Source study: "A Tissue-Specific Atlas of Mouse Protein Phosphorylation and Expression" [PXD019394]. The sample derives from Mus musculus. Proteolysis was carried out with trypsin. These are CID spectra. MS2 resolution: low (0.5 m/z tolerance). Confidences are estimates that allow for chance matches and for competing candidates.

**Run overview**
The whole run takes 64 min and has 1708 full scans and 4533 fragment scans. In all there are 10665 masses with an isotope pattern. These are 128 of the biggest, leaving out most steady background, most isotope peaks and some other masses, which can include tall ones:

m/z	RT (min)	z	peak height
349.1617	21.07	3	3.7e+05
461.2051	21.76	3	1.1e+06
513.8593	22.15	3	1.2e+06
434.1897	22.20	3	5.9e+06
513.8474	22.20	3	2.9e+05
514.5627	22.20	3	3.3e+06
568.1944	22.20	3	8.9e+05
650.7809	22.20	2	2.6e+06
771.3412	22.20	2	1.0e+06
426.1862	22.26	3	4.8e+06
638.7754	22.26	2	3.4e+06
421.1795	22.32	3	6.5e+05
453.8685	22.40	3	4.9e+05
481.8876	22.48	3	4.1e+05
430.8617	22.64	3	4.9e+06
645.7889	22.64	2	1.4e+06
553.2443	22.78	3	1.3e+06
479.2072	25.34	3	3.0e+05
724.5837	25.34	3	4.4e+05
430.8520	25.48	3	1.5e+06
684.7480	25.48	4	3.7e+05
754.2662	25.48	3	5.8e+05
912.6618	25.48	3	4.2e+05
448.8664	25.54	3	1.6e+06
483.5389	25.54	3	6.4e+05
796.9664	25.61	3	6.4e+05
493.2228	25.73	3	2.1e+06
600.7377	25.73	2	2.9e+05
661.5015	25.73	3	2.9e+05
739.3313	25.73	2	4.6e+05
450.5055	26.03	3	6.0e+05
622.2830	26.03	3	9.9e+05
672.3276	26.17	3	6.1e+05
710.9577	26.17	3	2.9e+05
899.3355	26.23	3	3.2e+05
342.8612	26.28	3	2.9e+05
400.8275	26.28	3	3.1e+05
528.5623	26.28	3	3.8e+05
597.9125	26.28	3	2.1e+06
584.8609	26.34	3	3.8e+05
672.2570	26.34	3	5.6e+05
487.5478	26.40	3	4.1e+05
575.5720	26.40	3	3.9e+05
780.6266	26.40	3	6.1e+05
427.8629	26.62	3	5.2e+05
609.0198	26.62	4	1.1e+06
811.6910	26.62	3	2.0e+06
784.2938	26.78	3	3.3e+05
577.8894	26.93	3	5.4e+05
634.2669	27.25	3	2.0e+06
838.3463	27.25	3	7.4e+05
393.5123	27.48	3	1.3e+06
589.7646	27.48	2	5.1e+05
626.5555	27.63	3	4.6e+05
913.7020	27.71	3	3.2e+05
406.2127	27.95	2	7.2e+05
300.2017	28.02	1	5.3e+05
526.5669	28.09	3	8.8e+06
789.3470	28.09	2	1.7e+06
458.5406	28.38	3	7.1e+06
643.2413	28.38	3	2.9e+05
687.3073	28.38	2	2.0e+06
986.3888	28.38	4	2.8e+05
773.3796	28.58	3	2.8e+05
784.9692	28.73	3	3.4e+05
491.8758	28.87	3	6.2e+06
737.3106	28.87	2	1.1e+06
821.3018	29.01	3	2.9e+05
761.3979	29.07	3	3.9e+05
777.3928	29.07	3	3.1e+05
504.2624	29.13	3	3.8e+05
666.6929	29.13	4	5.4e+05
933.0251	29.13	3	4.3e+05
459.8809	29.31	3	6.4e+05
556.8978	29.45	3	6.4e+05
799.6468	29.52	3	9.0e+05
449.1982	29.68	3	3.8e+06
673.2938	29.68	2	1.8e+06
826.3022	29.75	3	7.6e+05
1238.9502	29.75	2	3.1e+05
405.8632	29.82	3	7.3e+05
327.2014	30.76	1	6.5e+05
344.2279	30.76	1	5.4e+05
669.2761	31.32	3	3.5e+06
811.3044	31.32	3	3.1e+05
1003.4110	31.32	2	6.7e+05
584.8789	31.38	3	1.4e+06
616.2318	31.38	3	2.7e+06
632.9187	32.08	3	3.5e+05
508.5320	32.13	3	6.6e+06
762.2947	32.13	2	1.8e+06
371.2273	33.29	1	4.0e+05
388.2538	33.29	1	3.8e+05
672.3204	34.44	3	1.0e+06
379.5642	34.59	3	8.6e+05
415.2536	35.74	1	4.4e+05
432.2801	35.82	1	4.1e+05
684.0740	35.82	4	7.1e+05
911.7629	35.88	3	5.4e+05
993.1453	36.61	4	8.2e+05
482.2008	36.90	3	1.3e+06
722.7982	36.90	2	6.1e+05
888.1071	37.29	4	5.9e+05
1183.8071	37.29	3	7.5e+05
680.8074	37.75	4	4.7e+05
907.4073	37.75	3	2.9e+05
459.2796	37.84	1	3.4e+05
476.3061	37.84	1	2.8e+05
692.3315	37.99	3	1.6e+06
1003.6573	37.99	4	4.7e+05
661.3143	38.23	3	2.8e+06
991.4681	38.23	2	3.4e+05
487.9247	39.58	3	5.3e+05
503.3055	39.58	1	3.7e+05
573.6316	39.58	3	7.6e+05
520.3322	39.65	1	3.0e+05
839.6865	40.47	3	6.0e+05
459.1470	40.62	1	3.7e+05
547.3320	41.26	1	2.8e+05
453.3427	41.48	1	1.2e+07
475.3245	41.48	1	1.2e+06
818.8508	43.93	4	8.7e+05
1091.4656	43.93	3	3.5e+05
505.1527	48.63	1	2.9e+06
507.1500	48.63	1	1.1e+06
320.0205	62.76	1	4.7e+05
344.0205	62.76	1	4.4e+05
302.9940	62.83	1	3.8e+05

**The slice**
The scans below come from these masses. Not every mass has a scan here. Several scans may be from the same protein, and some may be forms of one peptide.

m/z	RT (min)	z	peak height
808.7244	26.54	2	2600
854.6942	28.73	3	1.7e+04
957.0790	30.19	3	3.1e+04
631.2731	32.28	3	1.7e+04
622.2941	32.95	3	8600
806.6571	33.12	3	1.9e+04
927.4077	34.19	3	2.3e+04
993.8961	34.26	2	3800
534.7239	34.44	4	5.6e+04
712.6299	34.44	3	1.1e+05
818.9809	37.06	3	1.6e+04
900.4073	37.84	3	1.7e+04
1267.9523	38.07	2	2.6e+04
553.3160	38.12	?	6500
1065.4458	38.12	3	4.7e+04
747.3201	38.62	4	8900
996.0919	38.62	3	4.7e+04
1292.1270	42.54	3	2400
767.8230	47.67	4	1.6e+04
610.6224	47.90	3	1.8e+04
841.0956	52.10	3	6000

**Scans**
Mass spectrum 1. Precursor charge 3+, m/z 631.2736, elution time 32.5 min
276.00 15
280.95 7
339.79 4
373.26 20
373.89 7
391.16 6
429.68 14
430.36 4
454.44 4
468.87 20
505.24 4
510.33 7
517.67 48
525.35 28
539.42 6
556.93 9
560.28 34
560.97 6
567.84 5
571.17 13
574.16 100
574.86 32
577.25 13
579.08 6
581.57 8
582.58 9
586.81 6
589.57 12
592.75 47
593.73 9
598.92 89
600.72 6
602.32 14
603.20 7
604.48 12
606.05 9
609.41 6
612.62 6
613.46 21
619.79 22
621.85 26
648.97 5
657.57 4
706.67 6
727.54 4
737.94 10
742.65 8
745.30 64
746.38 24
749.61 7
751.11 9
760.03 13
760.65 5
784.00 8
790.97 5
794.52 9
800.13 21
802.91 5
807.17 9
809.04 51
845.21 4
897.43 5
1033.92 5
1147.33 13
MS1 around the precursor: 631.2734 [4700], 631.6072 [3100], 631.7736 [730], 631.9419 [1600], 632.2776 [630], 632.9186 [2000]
Ion assignments:
mz,ion
276.00,y(2)
339.79,b(5)-H3PO4++
373.26,y(7)++ or y(3)-H2O
391.16,y(3)
429.68,y(8)++
468.87,b(8)-H3PO4++ or b(13)-H3PO4+++
517.67,b(8)++
525.35,b(9)-H3PO4++
574.16,b(9)++
598.92,p-H3PO4+++
745.30,y(7)
746.38,y(7) iso1
751.11,b(13)++
760.03,b(14)-H3PO4++
809.04,b(14)++
845.21,b(6)-H2O
1147.33,b(9)
Rank 1: RRS[+79.9663]ES[+79.9663]SGNLPSVADTR
Confidence: 0.55
Close rivals: RRS[+79.9663]ESS[+79.9663]GNLPSVADTR (0.25); RRSES[+79.9663]S[+79.9663]GNLPSVADTR (0.20)
Same sequence; the site is what is uncertain.
From: A-kinase anchor protein 1, mitochondrial (Akap1, O08715)

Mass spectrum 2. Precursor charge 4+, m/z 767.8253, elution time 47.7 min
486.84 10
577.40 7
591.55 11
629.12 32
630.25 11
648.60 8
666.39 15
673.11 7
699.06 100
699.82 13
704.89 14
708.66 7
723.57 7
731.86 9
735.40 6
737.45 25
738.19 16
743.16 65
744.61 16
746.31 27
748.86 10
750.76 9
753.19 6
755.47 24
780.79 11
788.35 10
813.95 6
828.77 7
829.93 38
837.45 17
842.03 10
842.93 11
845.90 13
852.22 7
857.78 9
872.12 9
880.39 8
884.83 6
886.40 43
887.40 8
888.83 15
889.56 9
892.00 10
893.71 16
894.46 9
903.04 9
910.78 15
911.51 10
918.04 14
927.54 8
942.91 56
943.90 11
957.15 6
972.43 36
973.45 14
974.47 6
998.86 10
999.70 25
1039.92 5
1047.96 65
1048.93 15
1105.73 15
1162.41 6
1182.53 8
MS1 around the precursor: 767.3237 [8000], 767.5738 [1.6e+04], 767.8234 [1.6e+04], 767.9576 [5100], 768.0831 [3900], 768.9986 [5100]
Ion assignments:
mz,ion
486.84,b(9)++
629.12,y(15)+++
648.60,b(12)++
699.06,y(17)+++
743.16,p-H3PO4++++
746.31,y(12)++
788.35,b(14)++
829.93,y(13)++
837.45,y(14)-H3PO4++
886.40,y(14)++
889.56,b(16)++
942.91,y(15)++
972.43,b(9)
973.45,b(9) iso1
999.70,y(16)++
1047.96,y(17)++
1105.73,y(18)++
1162.41,y(19)++
1182.53,b(11)
Rank 1: KISVSDLNDPIILS[+79.9663]SDDDDDDDDRT[+79.9663]K selected as M+2
Confidence: 0.35
Close rivals: KISVSDLNDPIILSS[+79.9663]DDDDDDDDRT[+79.9663]K selected as M+2 (0.35); KISVSDLNDPIILS[+79.9663]S[+79.9663]DDDDDDDDRTK selected as M+2 (0.25)
Same sequence; the site is what is uncertain.
From: Sentrin-specific protease 6 (Senp6, B7ZWN9)

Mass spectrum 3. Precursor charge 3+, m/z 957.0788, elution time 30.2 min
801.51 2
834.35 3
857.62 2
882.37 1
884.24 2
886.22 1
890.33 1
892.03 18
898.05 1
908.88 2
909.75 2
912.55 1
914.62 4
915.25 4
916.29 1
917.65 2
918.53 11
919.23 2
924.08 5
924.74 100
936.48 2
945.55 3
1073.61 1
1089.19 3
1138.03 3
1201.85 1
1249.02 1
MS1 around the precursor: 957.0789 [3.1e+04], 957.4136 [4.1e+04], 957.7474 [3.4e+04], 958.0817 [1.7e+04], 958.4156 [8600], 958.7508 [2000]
Ion assignments:
mz,ion
834.35,y(21)+++
915.25,b(16)++
924.74,p-H3PO4+++
1089.19,y(19)-H3PO4++
1138.03,y(19)++
Rank 1: MAS[+79.9663]PKPVEVHEETAQDQERPSS[+79.9663]RT
Confidence: 0.35
Close rivals: MAS[+79.9663]PKPVEVHEETAQDQERPS[+79.9663]SRT (0.30); MAS[+79.9663]PKPVEVHEETAQDQERPSSRT[+79.9663] (0.15); MAS[+79.9663]PKPVEVHEET[+79.9663]AQDQERPSSRT (0.10)
Same sequence; the site is what is uncertain.
From: Synaptonemal complex central element protein 1 (Syce1, Q9D495)

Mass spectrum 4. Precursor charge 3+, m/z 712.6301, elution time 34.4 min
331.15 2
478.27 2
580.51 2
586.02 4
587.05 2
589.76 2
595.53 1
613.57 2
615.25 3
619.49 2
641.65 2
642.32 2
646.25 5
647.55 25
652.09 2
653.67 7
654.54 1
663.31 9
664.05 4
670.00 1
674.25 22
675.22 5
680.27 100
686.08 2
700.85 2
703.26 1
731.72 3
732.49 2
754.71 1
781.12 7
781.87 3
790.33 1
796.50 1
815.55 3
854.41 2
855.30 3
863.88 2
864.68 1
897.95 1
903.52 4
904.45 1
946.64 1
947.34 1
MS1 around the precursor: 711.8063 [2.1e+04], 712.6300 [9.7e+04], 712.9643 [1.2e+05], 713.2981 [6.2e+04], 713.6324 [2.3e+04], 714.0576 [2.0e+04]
Ion assignments:
mz,ion
478.27,b(5)-H3PO4
615.25,b(12)-H3PO4++
680.27,p-H3PO4+++
781.12,y(14)++
815.55,y(15)-H3PO4++
854.41,b(16)-H3PO4++
Rank 1: LSAHS[+79.9663]PGHVS[+79.9663]GHFMAEPSK
Confidence: 0.90
Close rivals: LS[+79.9663]AHSPGHVS[+79.9663]GHFMAEPSK (0.10)
Same sequence; the site is what is uncertain.
From: Tudor domain-containing protein 6 (Tdrd6, P61407)

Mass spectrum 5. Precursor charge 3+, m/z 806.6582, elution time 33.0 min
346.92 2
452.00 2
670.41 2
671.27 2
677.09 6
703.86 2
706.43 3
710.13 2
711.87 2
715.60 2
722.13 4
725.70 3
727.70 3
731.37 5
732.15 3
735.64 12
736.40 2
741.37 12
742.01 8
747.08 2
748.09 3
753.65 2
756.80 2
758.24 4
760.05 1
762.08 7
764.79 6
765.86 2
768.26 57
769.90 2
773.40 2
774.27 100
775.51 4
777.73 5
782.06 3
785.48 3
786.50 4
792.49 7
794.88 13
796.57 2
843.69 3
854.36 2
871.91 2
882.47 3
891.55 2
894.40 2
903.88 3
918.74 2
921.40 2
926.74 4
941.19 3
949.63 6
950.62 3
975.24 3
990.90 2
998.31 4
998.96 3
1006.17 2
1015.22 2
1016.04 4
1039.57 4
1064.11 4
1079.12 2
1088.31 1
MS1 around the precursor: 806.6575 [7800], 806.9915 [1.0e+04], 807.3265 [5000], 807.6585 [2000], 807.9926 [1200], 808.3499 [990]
Ion assignments:
mz,ion
670.41,y(11)++
764.79,b(14)-H3PO4++
774.27,p-H3PO4+++
785.48,y(13)++
792.49,y(7)
1039.57,b(18)++
1064.11,y(18)++
Rank 1: AGYMGS[+79.9663]SDDDHSRS[+79.9663]PLLQHGK
Confidence: 0.40
Close rivals: AGYMGSS[+79.9663]DDDHSRS[+79.9663]PLLQHGK (0.35); AGYMGS[+79.9663]SDDDHS[+79.9663]RSPLLQHGK (0.05); AGYMGSS[+79.9663]DDDHS[+79.9663]RSPLLQHGK (0.05)
Same sequence; the site is what is uncertain.
From: Tudor domain-containing protein 6 (Tdrd6, P61407)

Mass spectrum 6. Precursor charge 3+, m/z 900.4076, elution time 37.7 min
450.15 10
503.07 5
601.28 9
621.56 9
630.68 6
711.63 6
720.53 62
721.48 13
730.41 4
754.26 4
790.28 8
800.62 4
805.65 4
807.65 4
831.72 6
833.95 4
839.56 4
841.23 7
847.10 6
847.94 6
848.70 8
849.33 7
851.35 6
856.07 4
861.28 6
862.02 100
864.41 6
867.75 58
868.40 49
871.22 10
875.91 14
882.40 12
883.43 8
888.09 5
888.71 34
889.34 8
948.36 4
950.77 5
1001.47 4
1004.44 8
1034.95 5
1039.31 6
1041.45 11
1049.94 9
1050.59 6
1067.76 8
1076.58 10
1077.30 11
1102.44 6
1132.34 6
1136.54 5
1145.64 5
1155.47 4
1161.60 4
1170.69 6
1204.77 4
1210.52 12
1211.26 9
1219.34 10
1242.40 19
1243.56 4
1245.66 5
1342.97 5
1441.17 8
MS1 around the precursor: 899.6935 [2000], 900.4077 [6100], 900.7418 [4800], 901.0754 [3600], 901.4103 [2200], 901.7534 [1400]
Ion assignments:
mz,ion
450.15,b(4)-H2O
601.28,y(5)
720.53,y(12)++
730.41,y(6)
867.75,p-H3PO4+++
888.71,y(15)++ or y(16)-H3PO4++
1004.44,y(8)
1049.94,b(18)++ or b(19)-H3PO4++
1067.76,y(19)-H3PO4++ or y(18)++
1170.69,b(21)-H3PO4++
1210.52,b(21)-H2O++
1219.34,b(21)++ or y(21)-H2O++
1242.40,b(11)-H2O
1243.56,b(11)-H2O iso1
1245.66,y(10)
Rank 1: SRSHPC[+57.0215]TPVGT[+79.9663]PPLQNC[+57.0215]EPIESR
Confidence: 0.35
Close rivals: SRS[+79.9663]HPC[+57.0215]TPVGTPPLQNC[+57.0215]EPIESR (0.25); S[+79.9663]RSHPC[+57.0215]TPVGTPPLQNC[+57.0215]EPIESR (0.20); SRSHPC[+57.0215]T[+79.9663]PVGTPPLQNC[+57.0215]EPIESR (0.15)
Same sequence; the site is what is uncertain.
From: EF-hand calcium-binding domain-containing protein 6 (Efcab6, Q6P1E8)

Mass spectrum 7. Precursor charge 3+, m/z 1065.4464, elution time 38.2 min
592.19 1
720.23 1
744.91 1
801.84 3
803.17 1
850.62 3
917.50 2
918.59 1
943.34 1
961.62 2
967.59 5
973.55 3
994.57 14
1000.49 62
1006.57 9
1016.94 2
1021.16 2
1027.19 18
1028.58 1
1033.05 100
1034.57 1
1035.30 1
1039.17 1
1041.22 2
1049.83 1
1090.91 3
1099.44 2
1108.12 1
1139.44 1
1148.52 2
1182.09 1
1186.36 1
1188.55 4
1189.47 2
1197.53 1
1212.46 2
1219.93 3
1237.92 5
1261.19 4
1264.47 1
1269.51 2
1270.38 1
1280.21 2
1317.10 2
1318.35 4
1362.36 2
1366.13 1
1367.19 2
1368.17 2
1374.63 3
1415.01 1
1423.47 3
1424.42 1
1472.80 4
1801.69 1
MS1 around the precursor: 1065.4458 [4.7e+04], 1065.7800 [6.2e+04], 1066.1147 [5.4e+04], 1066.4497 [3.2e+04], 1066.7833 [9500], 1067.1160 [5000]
Ion assignments:
mz,ion
801.84,b(15)-H3PO4++
850.62,b(15)++
1033.05,p-H3PO4+++
1090.91,b(19)-H3PO4++
1237.92,y(20)++
1317.10,y(23)-H3PO4++
1472.80,y(25)++
Rank 1: HIVNGAKPNTES[+79.9663]EEIS[+79.9663]S[+79.9663]EDDELVGEKK
Confidence: 0.60
Close rivals: HIVNGAKPNT[+79.9663]ESEEIS[+79.9663]S[+79.9663]EDDELVGEKK (0.20); HIVNGAKPNT[+79.9663]ES[+79.9663]EEIS[+79.9663]SEDDELVGEKK (0.05)
Same sequence; the site is what is uncertain.
From: Protein AATF (Aatf, Q9JKX4)

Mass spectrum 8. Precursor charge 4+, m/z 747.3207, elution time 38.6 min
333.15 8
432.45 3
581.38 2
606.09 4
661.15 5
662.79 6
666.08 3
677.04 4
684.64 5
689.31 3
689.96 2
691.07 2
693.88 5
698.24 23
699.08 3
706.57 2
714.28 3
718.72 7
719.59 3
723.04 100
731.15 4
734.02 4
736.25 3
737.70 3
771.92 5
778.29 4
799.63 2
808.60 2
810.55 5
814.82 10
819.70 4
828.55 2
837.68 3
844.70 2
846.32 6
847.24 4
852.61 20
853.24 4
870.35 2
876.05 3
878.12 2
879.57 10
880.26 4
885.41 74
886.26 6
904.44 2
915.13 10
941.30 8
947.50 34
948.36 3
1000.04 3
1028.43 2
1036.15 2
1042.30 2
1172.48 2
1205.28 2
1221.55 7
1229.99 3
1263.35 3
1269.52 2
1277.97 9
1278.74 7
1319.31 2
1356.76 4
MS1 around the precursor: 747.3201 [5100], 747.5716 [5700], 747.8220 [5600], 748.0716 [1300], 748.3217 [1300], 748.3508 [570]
Ion assignments:
mz,ion
333.15,y(3)
723.04,p-H3PO4++++
810.55,b(15)++
814.82,b(21)+++
852.61,b(22)+++
879.57,b(23)-H2O+++ or y(23)+++
904.44,y(8)
915.13,b(25)-H3PO4+++
947.50,b(25)+++
1172.48,b(21)-H3PO4++
1221.55,b(21)++
1269.52,y(11)-H3PO4
1277.97,b(22)++
Rank 1: HIVNGAKPNTESEEIS[+79.9663]S[+79.9663]EDDELVGEK
Confidence: 0.90
From: Protein AATF (Aatf, Q9JKX4)

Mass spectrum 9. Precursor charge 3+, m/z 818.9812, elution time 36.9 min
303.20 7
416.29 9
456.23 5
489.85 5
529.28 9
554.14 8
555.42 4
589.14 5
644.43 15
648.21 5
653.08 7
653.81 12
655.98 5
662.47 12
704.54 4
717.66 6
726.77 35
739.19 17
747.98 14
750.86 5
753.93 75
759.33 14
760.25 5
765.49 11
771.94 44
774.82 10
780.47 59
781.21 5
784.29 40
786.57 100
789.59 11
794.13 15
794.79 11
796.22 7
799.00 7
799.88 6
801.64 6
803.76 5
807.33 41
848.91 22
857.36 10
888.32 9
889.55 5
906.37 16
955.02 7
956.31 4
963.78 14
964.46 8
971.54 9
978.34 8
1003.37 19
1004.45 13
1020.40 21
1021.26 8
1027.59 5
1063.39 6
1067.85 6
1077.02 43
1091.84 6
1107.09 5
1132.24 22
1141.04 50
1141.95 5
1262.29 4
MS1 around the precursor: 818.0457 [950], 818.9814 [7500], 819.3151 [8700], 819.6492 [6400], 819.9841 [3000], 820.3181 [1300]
Ion assignments:
mz,ion
303.20,y(2)
416.29,y(3)
529.28,y(4)
554.14,b(8)++
644.43,y(5)
662.47,b(10)++
717.66,b(11)-H2O++
726.77,b(11)++
739.19,y(12)++
747.98,b(5)
759.33,y(6)
760.25,y(6) iso1
784.29,b(12)++
786.57,p-H3PO4+++
848.91,b(13)++
857.36,b(14)-H3PO4++
888.32,y(7)
906.37,b(14)++
963.78,b(15)++
971.54,b(16)-H3PO4++
978.34,b(7)
1003.37,y(8)
1004.45,y(8) iso1
1020.40,b(16)++
1067.85,b(17)-H2O++
1077.02,b(17)++
1091.84,b(18)-H3PO4++
1107.09,b(8)
1141.04,b(18)++
Rank 1: RRTS[+79.9663]S[+79.9663]DDESEEDEDDLLQR
Confidence: 0.50
Close rivals: RRT[+79.9663]S[+79.9663]SDDESEEDEDDLLQR (0.20); RRT[+79.9663]SS[+79.9663]DDESEEDEDDLLQR (0.20)
Same sequence; the site is what is uncertain.
From: U3 small nucleolar RNA-associated protein 18 homolog (Utp18, Q5SSI6)

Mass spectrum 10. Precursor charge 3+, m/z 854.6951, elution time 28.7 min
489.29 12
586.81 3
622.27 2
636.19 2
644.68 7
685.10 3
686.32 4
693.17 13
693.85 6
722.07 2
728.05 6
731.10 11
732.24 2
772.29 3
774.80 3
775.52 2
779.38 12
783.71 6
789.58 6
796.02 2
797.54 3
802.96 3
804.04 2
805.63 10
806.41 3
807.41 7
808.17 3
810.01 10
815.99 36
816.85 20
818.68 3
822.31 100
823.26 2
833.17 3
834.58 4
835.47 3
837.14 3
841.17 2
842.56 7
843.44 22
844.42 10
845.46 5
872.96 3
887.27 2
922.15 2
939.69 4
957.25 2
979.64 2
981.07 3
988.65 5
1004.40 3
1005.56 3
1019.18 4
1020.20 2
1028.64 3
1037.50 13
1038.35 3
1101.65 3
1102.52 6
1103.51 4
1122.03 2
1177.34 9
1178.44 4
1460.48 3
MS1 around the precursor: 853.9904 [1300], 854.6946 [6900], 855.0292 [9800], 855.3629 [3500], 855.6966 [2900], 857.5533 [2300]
Ion assignments:
mz,ion
489.29,y(5)
586.81,b(10)-H3PO4++
693.17,b(11)++ or b(5)-NH3
731.10,y(15)++
779.38,b(6)-H3PO4
822.31,p-H3PO4+++
843.44,y(17)++ or b(14)-H2O++
988.65,b(18)-H3PO4++
1004.40,b(8)-H3PO4
1037.50,b(18)++
1101.65,b(9)-H3PO4
1102.52,b(8)
1103.51,b(8) iso1
1177.34,y(12)
1178.44,y(12) iso1
Rank 1: RRES[+79.9663]TS[+79.9663]PQPADSAC[+57.0215]SSPVPSTGK
Confidence: 0.60
Close rivals: RREST[+79.9663]S[+79.9663]PQPADSAC[+57.0215]SSPVPSTGK (0.20); RRES[+79.9663]T[+79.9663]SPQPADSAC[+57.0215]SSPVPSTGK (0.10)
Same sequence; the site is what is uncertain.
From: Sentrin-specific protease 6 (Senp6, B7ZWN9)

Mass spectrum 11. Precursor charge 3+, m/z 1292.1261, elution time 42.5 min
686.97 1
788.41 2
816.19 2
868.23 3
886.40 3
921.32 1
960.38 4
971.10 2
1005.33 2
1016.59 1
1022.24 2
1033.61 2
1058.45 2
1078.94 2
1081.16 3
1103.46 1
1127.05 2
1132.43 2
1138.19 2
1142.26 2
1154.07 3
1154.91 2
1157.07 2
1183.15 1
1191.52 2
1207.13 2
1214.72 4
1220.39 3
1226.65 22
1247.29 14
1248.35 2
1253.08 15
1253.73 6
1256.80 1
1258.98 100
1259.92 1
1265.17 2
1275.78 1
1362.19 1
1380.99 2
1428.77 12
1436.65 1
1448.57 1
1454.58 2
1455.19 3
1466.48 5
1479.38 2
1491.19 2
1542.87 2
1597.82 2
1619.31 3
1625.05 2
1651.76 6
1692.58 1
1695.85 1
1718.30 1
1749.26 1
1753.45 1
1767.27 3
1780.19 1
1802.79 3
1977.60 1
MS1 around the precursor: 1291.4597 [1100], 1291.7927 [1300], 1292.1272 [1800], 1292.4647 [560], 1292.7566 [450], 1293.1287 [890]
Ion assignments:
mz,ion
788.41,b(7)
868.23,y(8)-H2O
886.40,y(8)
1132.43,b(10)
1142.26,y(21)-H3PO4++
1154.07,y(30)+++
1191.52,y(21)++
1207.13,y(22)-H3PO4++
1258.98,p-H3PO4+++
1428.77,y(25)++
1466.48,y(14)-H3PO4
1542.87,y(27)++
Rank 1: GNLKDFINDDDDEEEGEEDEGS[+79.9663]DS[+79.9663]GDSEDDVGHK selected as M+2
Confidence: 0.70
Close rivals: GNLKDFINDDDDEEEGEEDEGS[+79.9663]DSGDS[+79.9663]EDDVGHK selected as M+2 (0.15); GNLKDFINDDDDEEEGEEDEGSDS[+79.9663]GDS[+79.9663]EDDVGHK selected as M+2 (0.05)
Same sequence; the site is what is uncertain.
From: Transcription elongation factor SPT6 (Supt6h, Q62383)

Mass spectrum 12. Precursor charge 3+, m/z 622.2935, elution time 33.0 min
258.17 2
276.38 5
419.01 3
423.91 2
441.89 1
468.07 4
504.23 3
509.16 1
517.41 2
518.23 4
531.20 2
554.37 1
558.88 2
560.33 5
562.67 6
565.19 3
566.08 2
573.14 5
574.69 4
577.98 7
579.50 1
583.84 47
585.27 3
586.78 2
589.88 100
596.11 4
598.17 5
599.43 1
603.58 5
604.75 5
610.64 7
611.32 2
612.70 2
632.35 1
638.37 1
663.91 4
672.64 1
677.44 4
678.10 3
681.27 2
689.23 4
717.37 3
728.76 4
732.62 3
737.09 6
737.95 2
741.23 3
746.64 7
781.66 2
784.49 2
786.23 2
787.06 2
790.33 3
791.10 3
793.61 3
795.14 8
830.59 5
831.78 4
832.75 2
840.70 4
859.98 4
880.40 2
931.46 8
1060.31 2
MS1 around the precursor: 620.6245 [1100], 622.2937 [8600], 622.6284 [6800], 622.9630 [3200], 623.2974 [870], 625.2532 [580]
Ion assignments:
mz,ion
276.38,y(2)
419.01,b(8)-H3PO4++
468.07,b(8)++
589.88,p-H3PO4+++
603.58,y(5)
677.44,y(12)-H3PO4++
746.64,b(14)-H3PO4++
830.59,y(7)
859.98,b(15)++
Rank 1: DAVKS[+79.9663]SHETLNVVEEK
Confidence: 0.60
Close rivals: DAVKSS[+79.9663]HETLNVVEEK (0.40)
Same sequence; the site is what is uncertain.
From: a variant or close relative of Band 4.1-like protein 2 (Epb41l2, O70318)

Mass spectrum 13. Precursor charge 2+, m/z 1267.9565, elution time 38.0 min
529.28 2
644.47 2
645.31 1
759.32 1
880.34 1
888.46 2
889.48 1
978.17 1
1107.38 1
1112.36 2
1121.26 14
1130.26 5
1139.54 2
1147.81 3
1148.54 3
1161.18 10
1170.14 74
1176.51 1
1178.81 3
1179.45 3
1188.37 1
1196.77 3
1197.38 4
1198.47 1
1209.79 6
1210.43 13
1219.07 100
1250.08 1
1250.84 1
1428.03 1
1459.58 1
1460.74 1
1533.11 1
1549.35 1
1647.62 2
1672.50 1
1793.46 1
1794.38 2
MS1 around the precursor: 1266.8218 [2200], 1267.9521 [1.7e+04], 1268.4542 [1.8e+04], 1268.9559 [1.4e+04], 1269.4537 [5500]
Ion assignments:
mz,ion
880.34,b(7)-H3PO4
888.46,y(7)
889.48,y(7) iso1
1176.51,b(9)-H3PO4
1219.07,p-H3PO4++
1459.58,y(12)-H3PO4
1460.74,y(12)-H3PO4 iso1
1647.62,b(12)
1793.46,b(14)-H3PO4
Rank 1: RRTS[+79.9663]S[+79.9663]DDES[+79.9663]EEDEDDLLQR
Confidence: 0.45
Close rivals: RRT[+79.9663]S[+79.9663]SDDES[+79.9663]EEDEDDLLQR (0.20); RRT[+79.9663]SS[+79.9663]DDES[+79.9663]EEDEDDLLQR (0.15)
Same sequence; the site is what is uncertain.
From: U3 small nucleolar RNA-associated protein 18 homolog (Utp18, Q5SSI6)

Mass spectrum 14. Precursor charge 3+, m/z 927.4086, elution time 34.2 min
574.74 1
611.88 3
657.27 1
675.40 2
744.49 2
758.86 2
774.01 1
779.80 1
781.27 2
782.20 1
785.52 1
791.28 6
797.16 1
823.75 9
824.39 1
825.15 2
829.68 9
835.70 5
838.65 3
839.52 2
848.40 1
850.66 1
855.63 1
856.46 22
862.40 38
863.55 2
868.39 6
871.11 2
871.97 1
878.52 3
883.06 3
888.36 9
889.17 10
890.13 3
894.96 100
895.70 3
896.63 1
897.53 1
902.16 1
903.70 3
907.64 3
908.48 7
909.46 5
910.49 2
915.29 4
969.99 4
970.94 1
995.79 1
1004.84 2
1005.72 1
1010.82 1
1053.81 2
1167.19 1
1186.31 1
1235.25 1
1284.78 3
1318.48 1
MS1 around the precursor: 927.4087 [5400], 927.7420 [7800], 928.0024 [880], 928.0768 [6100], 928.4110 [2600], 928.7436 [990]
Ion assignments:
mz,ion
611.88,y(11)++
675.40,b(6)
823.75,b(14)++ or y(22)-H3PO4+++
856.46,y(22)+++
888.36,b(16)-H3PO4++ or y(23)-H2O+++
894.96,p-H3PO4+++
908.48,y(8)
909.46,y(8) iso1
969.99,y(17)++
Rank 1: VNPHKVS[+79.9663]PAS[+79.9663]S[+79.9663]VDSNIPSSQAYKK
Confidence: 0.30
Close rivals: VNPHKVS[+79.9663]PASS[+79.9663]VDS[+79.9663]NIPSSQAYKK (0.10); VNPHKVS[+79.9663]PAS[+79.9663]SVDS[+79.9663]NIPSSQAYKK (0.10)
Same sequence; the site is what is uncertain.
From: AF4/FMR2 family member 4 (Aff4, Q9ESC8), if the peptide is right

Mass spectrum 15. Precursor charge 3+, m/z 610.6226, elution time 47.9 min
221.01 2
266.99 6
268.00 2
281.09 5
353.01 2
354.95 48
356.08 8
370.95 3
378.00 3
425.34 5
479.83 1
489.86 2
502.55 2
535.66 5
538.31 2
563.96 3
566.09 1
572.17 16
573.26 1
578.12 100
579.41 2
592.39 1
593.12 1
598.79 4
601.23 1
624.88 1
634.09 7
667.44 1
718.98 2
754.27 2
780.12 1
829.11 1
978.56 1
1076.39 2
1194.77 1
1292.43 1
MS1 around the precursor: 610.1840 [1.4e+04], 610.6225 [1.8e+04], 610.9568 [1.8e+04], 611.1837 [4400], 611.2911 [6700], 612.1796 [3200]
Ion assignments:
mz,ion
353.01,b(4)-H3PO4
378.00,y(6)++
425.34,y(3)
538.31,y(4)
563.96,b(5)
578.12,p-H3PO4+++
634.09,y(10)++
718.98,y(12)++
978.56,b(9)-H3PO4
1076.39,b(9)
1292.43,b(11)
Rank 1: [-17.0265]-QDS[+79.9663]GLLRQDSELLHR
Confidence: 0.99
From: Espin (Espn, Q9ET47)

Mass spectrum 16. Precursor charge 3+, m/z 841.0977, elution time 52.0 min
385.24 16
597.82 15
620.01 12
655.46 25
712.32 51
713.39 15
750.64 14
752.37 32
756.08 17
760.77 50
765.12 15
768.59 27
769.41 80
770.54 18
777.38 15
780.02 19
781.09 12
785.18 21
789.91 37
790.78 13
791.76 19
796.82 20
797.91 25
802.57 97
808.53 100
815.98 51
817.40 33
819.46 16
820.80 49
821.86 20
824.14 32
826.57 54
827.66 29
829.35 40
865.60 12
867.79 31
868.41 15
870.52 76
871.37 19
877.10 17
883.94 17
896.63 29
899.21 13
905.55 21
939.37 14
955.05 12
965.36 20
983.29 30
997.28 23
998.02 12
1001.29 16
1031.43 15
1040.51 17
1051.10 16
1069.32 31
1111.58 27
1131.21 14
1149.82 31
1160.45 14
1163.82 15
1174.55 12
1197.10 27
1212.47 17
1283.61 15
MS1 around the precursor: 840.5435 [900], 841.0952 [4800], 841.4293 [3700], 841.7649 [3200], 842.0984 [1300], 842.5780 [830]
Ion assignments:
mz,ion
385.24,y(3)
620.01,b(11)++
655.46,b(12)++
712.32,y(6)
713.39,y(6) iso1
769.41,y(7)
770.54,y(7) iso1
808.53,p-H3PO4+++
817.40,b(15)-H2O++
819.46,y(15)++
826.57,b(15)++
870.52,y(8)
871.37,y(8) iso1
877.10,b(16)++
883.94,y(16)++
896.63,b(17)-H2O++
905.55,b(17)++
983.29,y(9)
997.28,b(9)
1069.32,b(20)++
1111.58,y(10)
1174.55,b(22)++
1197.10,y(22)++
1212.47,y(11)
1283.61,y(12)
Rank 1: KGDSS[+79.9663]AEELKLATQLTGPVMPIR
Confidence: 0.50
Close rivals: KGDS[+79.9663]SAEELKLATQLTGPVMPIR (0.50)
Same sequence; the site is what is uncertain.
From: Large ribosomal subunit protein eL13 (Rpl13, P47963)

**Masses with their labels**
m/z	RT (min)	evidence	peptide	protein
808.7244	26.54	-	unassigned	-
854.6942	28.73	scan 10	RRES[+79.9663]TS[+79.9663]PQPADSAC[+57.0215]SSPVPSTGK (site uncertain)	Senp6
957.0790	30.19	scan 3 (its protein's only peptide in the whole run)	MAS[+79.9663]PKPVEVHEETAQDQERPSS[+79.9663]RT (site uncertain)	Syce1 (rests on one peptide)
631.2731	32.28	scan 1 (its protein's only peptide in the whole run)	RRS[+79.9663]ES[+79.9663]SGNLPSVADTR (site uncertain)	Akap1 (rests on one peptide)
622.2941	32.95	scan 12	DAVKS[+79.9663]SHETLNVVEEK (site uncertain)	a variant or close relative of Epb41l2
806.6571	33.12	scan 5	AGYMGS[+79.9663]SDDDHSRS[+79.9663]PLLQHGK (site uncertain)	Tdrd6
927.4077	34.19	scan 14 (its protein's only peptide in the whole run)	VNPHKVS[+79.9663]PAS[+79.9663]S[+79.9663]VDSNIPSSQAYKK (only a guess)	Aff4, if the peptide is right (rests on one peptide)
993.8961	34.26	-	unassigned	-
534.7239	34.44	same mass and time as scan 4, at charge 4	LSAHS[+79.9663]PGHVS[+79.9663]GHFMAEPSK (site uncertain)	Tdrd6
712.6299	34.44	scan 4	LSAHS[+79.9663]PGHVS[+79.9663]GHFMAEPSK (site uncertain)	Tdrd6
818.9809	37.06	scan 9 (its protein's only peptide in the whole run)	RRTS[+79.9663]S[+79.9663]DDESEEDEDDLLQR (site uncertain)	Utp18 (rests on one peptide)
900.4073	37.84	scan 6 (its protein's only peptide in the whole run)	SRSHPC[+57.0215]TPVGT[+79.9663]PPLQNC[+57.0215]EPIESR (site uncertain)	Efcab6 (rests on one peptide)
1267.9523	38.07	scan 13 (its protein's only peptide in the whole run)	RRTS[+79.9663]S[+79.9663]DDES[+79.9663]EEDEDDLLQR (site uncertain)	Utp18 (rests on one peptide)
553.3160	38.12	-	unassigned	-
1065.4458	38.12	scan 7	HIVNGAKPNTES[+79.9663]EEIS[+79.9663]S[+79.9663]EDDELVGEKK (site uncertain)	Aatf
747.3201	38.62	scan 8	HIVNGAKPNTESEEIS[+79.9663]S[+79.9663]EDDELVGEK	Aatf
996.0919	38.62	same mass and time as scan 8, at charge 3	HIVNGAKPNTESEEIS[+79.9663]S[+79.9663]EDDELVGEK	Aatf
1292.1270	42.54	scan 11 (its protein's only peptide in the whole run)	GNLKDFINDDDDEEEGEEDEGS[+79.9663]DS[+79.9663]GDSEDDVGHK selected as M+2 (site uncertain)	Supt6h (rests on one peptide)
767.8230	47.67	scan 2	KISVSDLNDPIILS[+79.9663]SDDDDDDDDRT[+79.9663]K selected as M+2 (site uncertain)	Senp6
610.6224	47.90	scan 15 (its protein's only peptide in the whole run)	[-17.0265]-QDS[+79.9663]GLLRQDSELLHR	Espn (rests on one peptide)
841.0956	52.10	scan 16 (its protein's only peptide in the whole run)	KGDSS[+79.9663]AEELKLATQLTGPVMPIR (site uncertain)	Rpl13 (rests on one peptide)

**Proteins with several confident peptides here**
- Scans 2 and 10: 2 peptides of Sentrin-specific protease 6 (Senp6, B7ZWN9). These scans cover residues 349-397 of its 1139 residues.
- Scans 4 and 5: 2 peptides of Tudor domain-containing protein 6 (Tdrd6, P61407). These scans cover residues 685-703 and 1947-1967 of its 2134 residues.
- Scans 7 and 8: 2 peptides of Protein AATF (Aatf, Q9JKX4). These scans cover residues 272-298 of its 526 residues.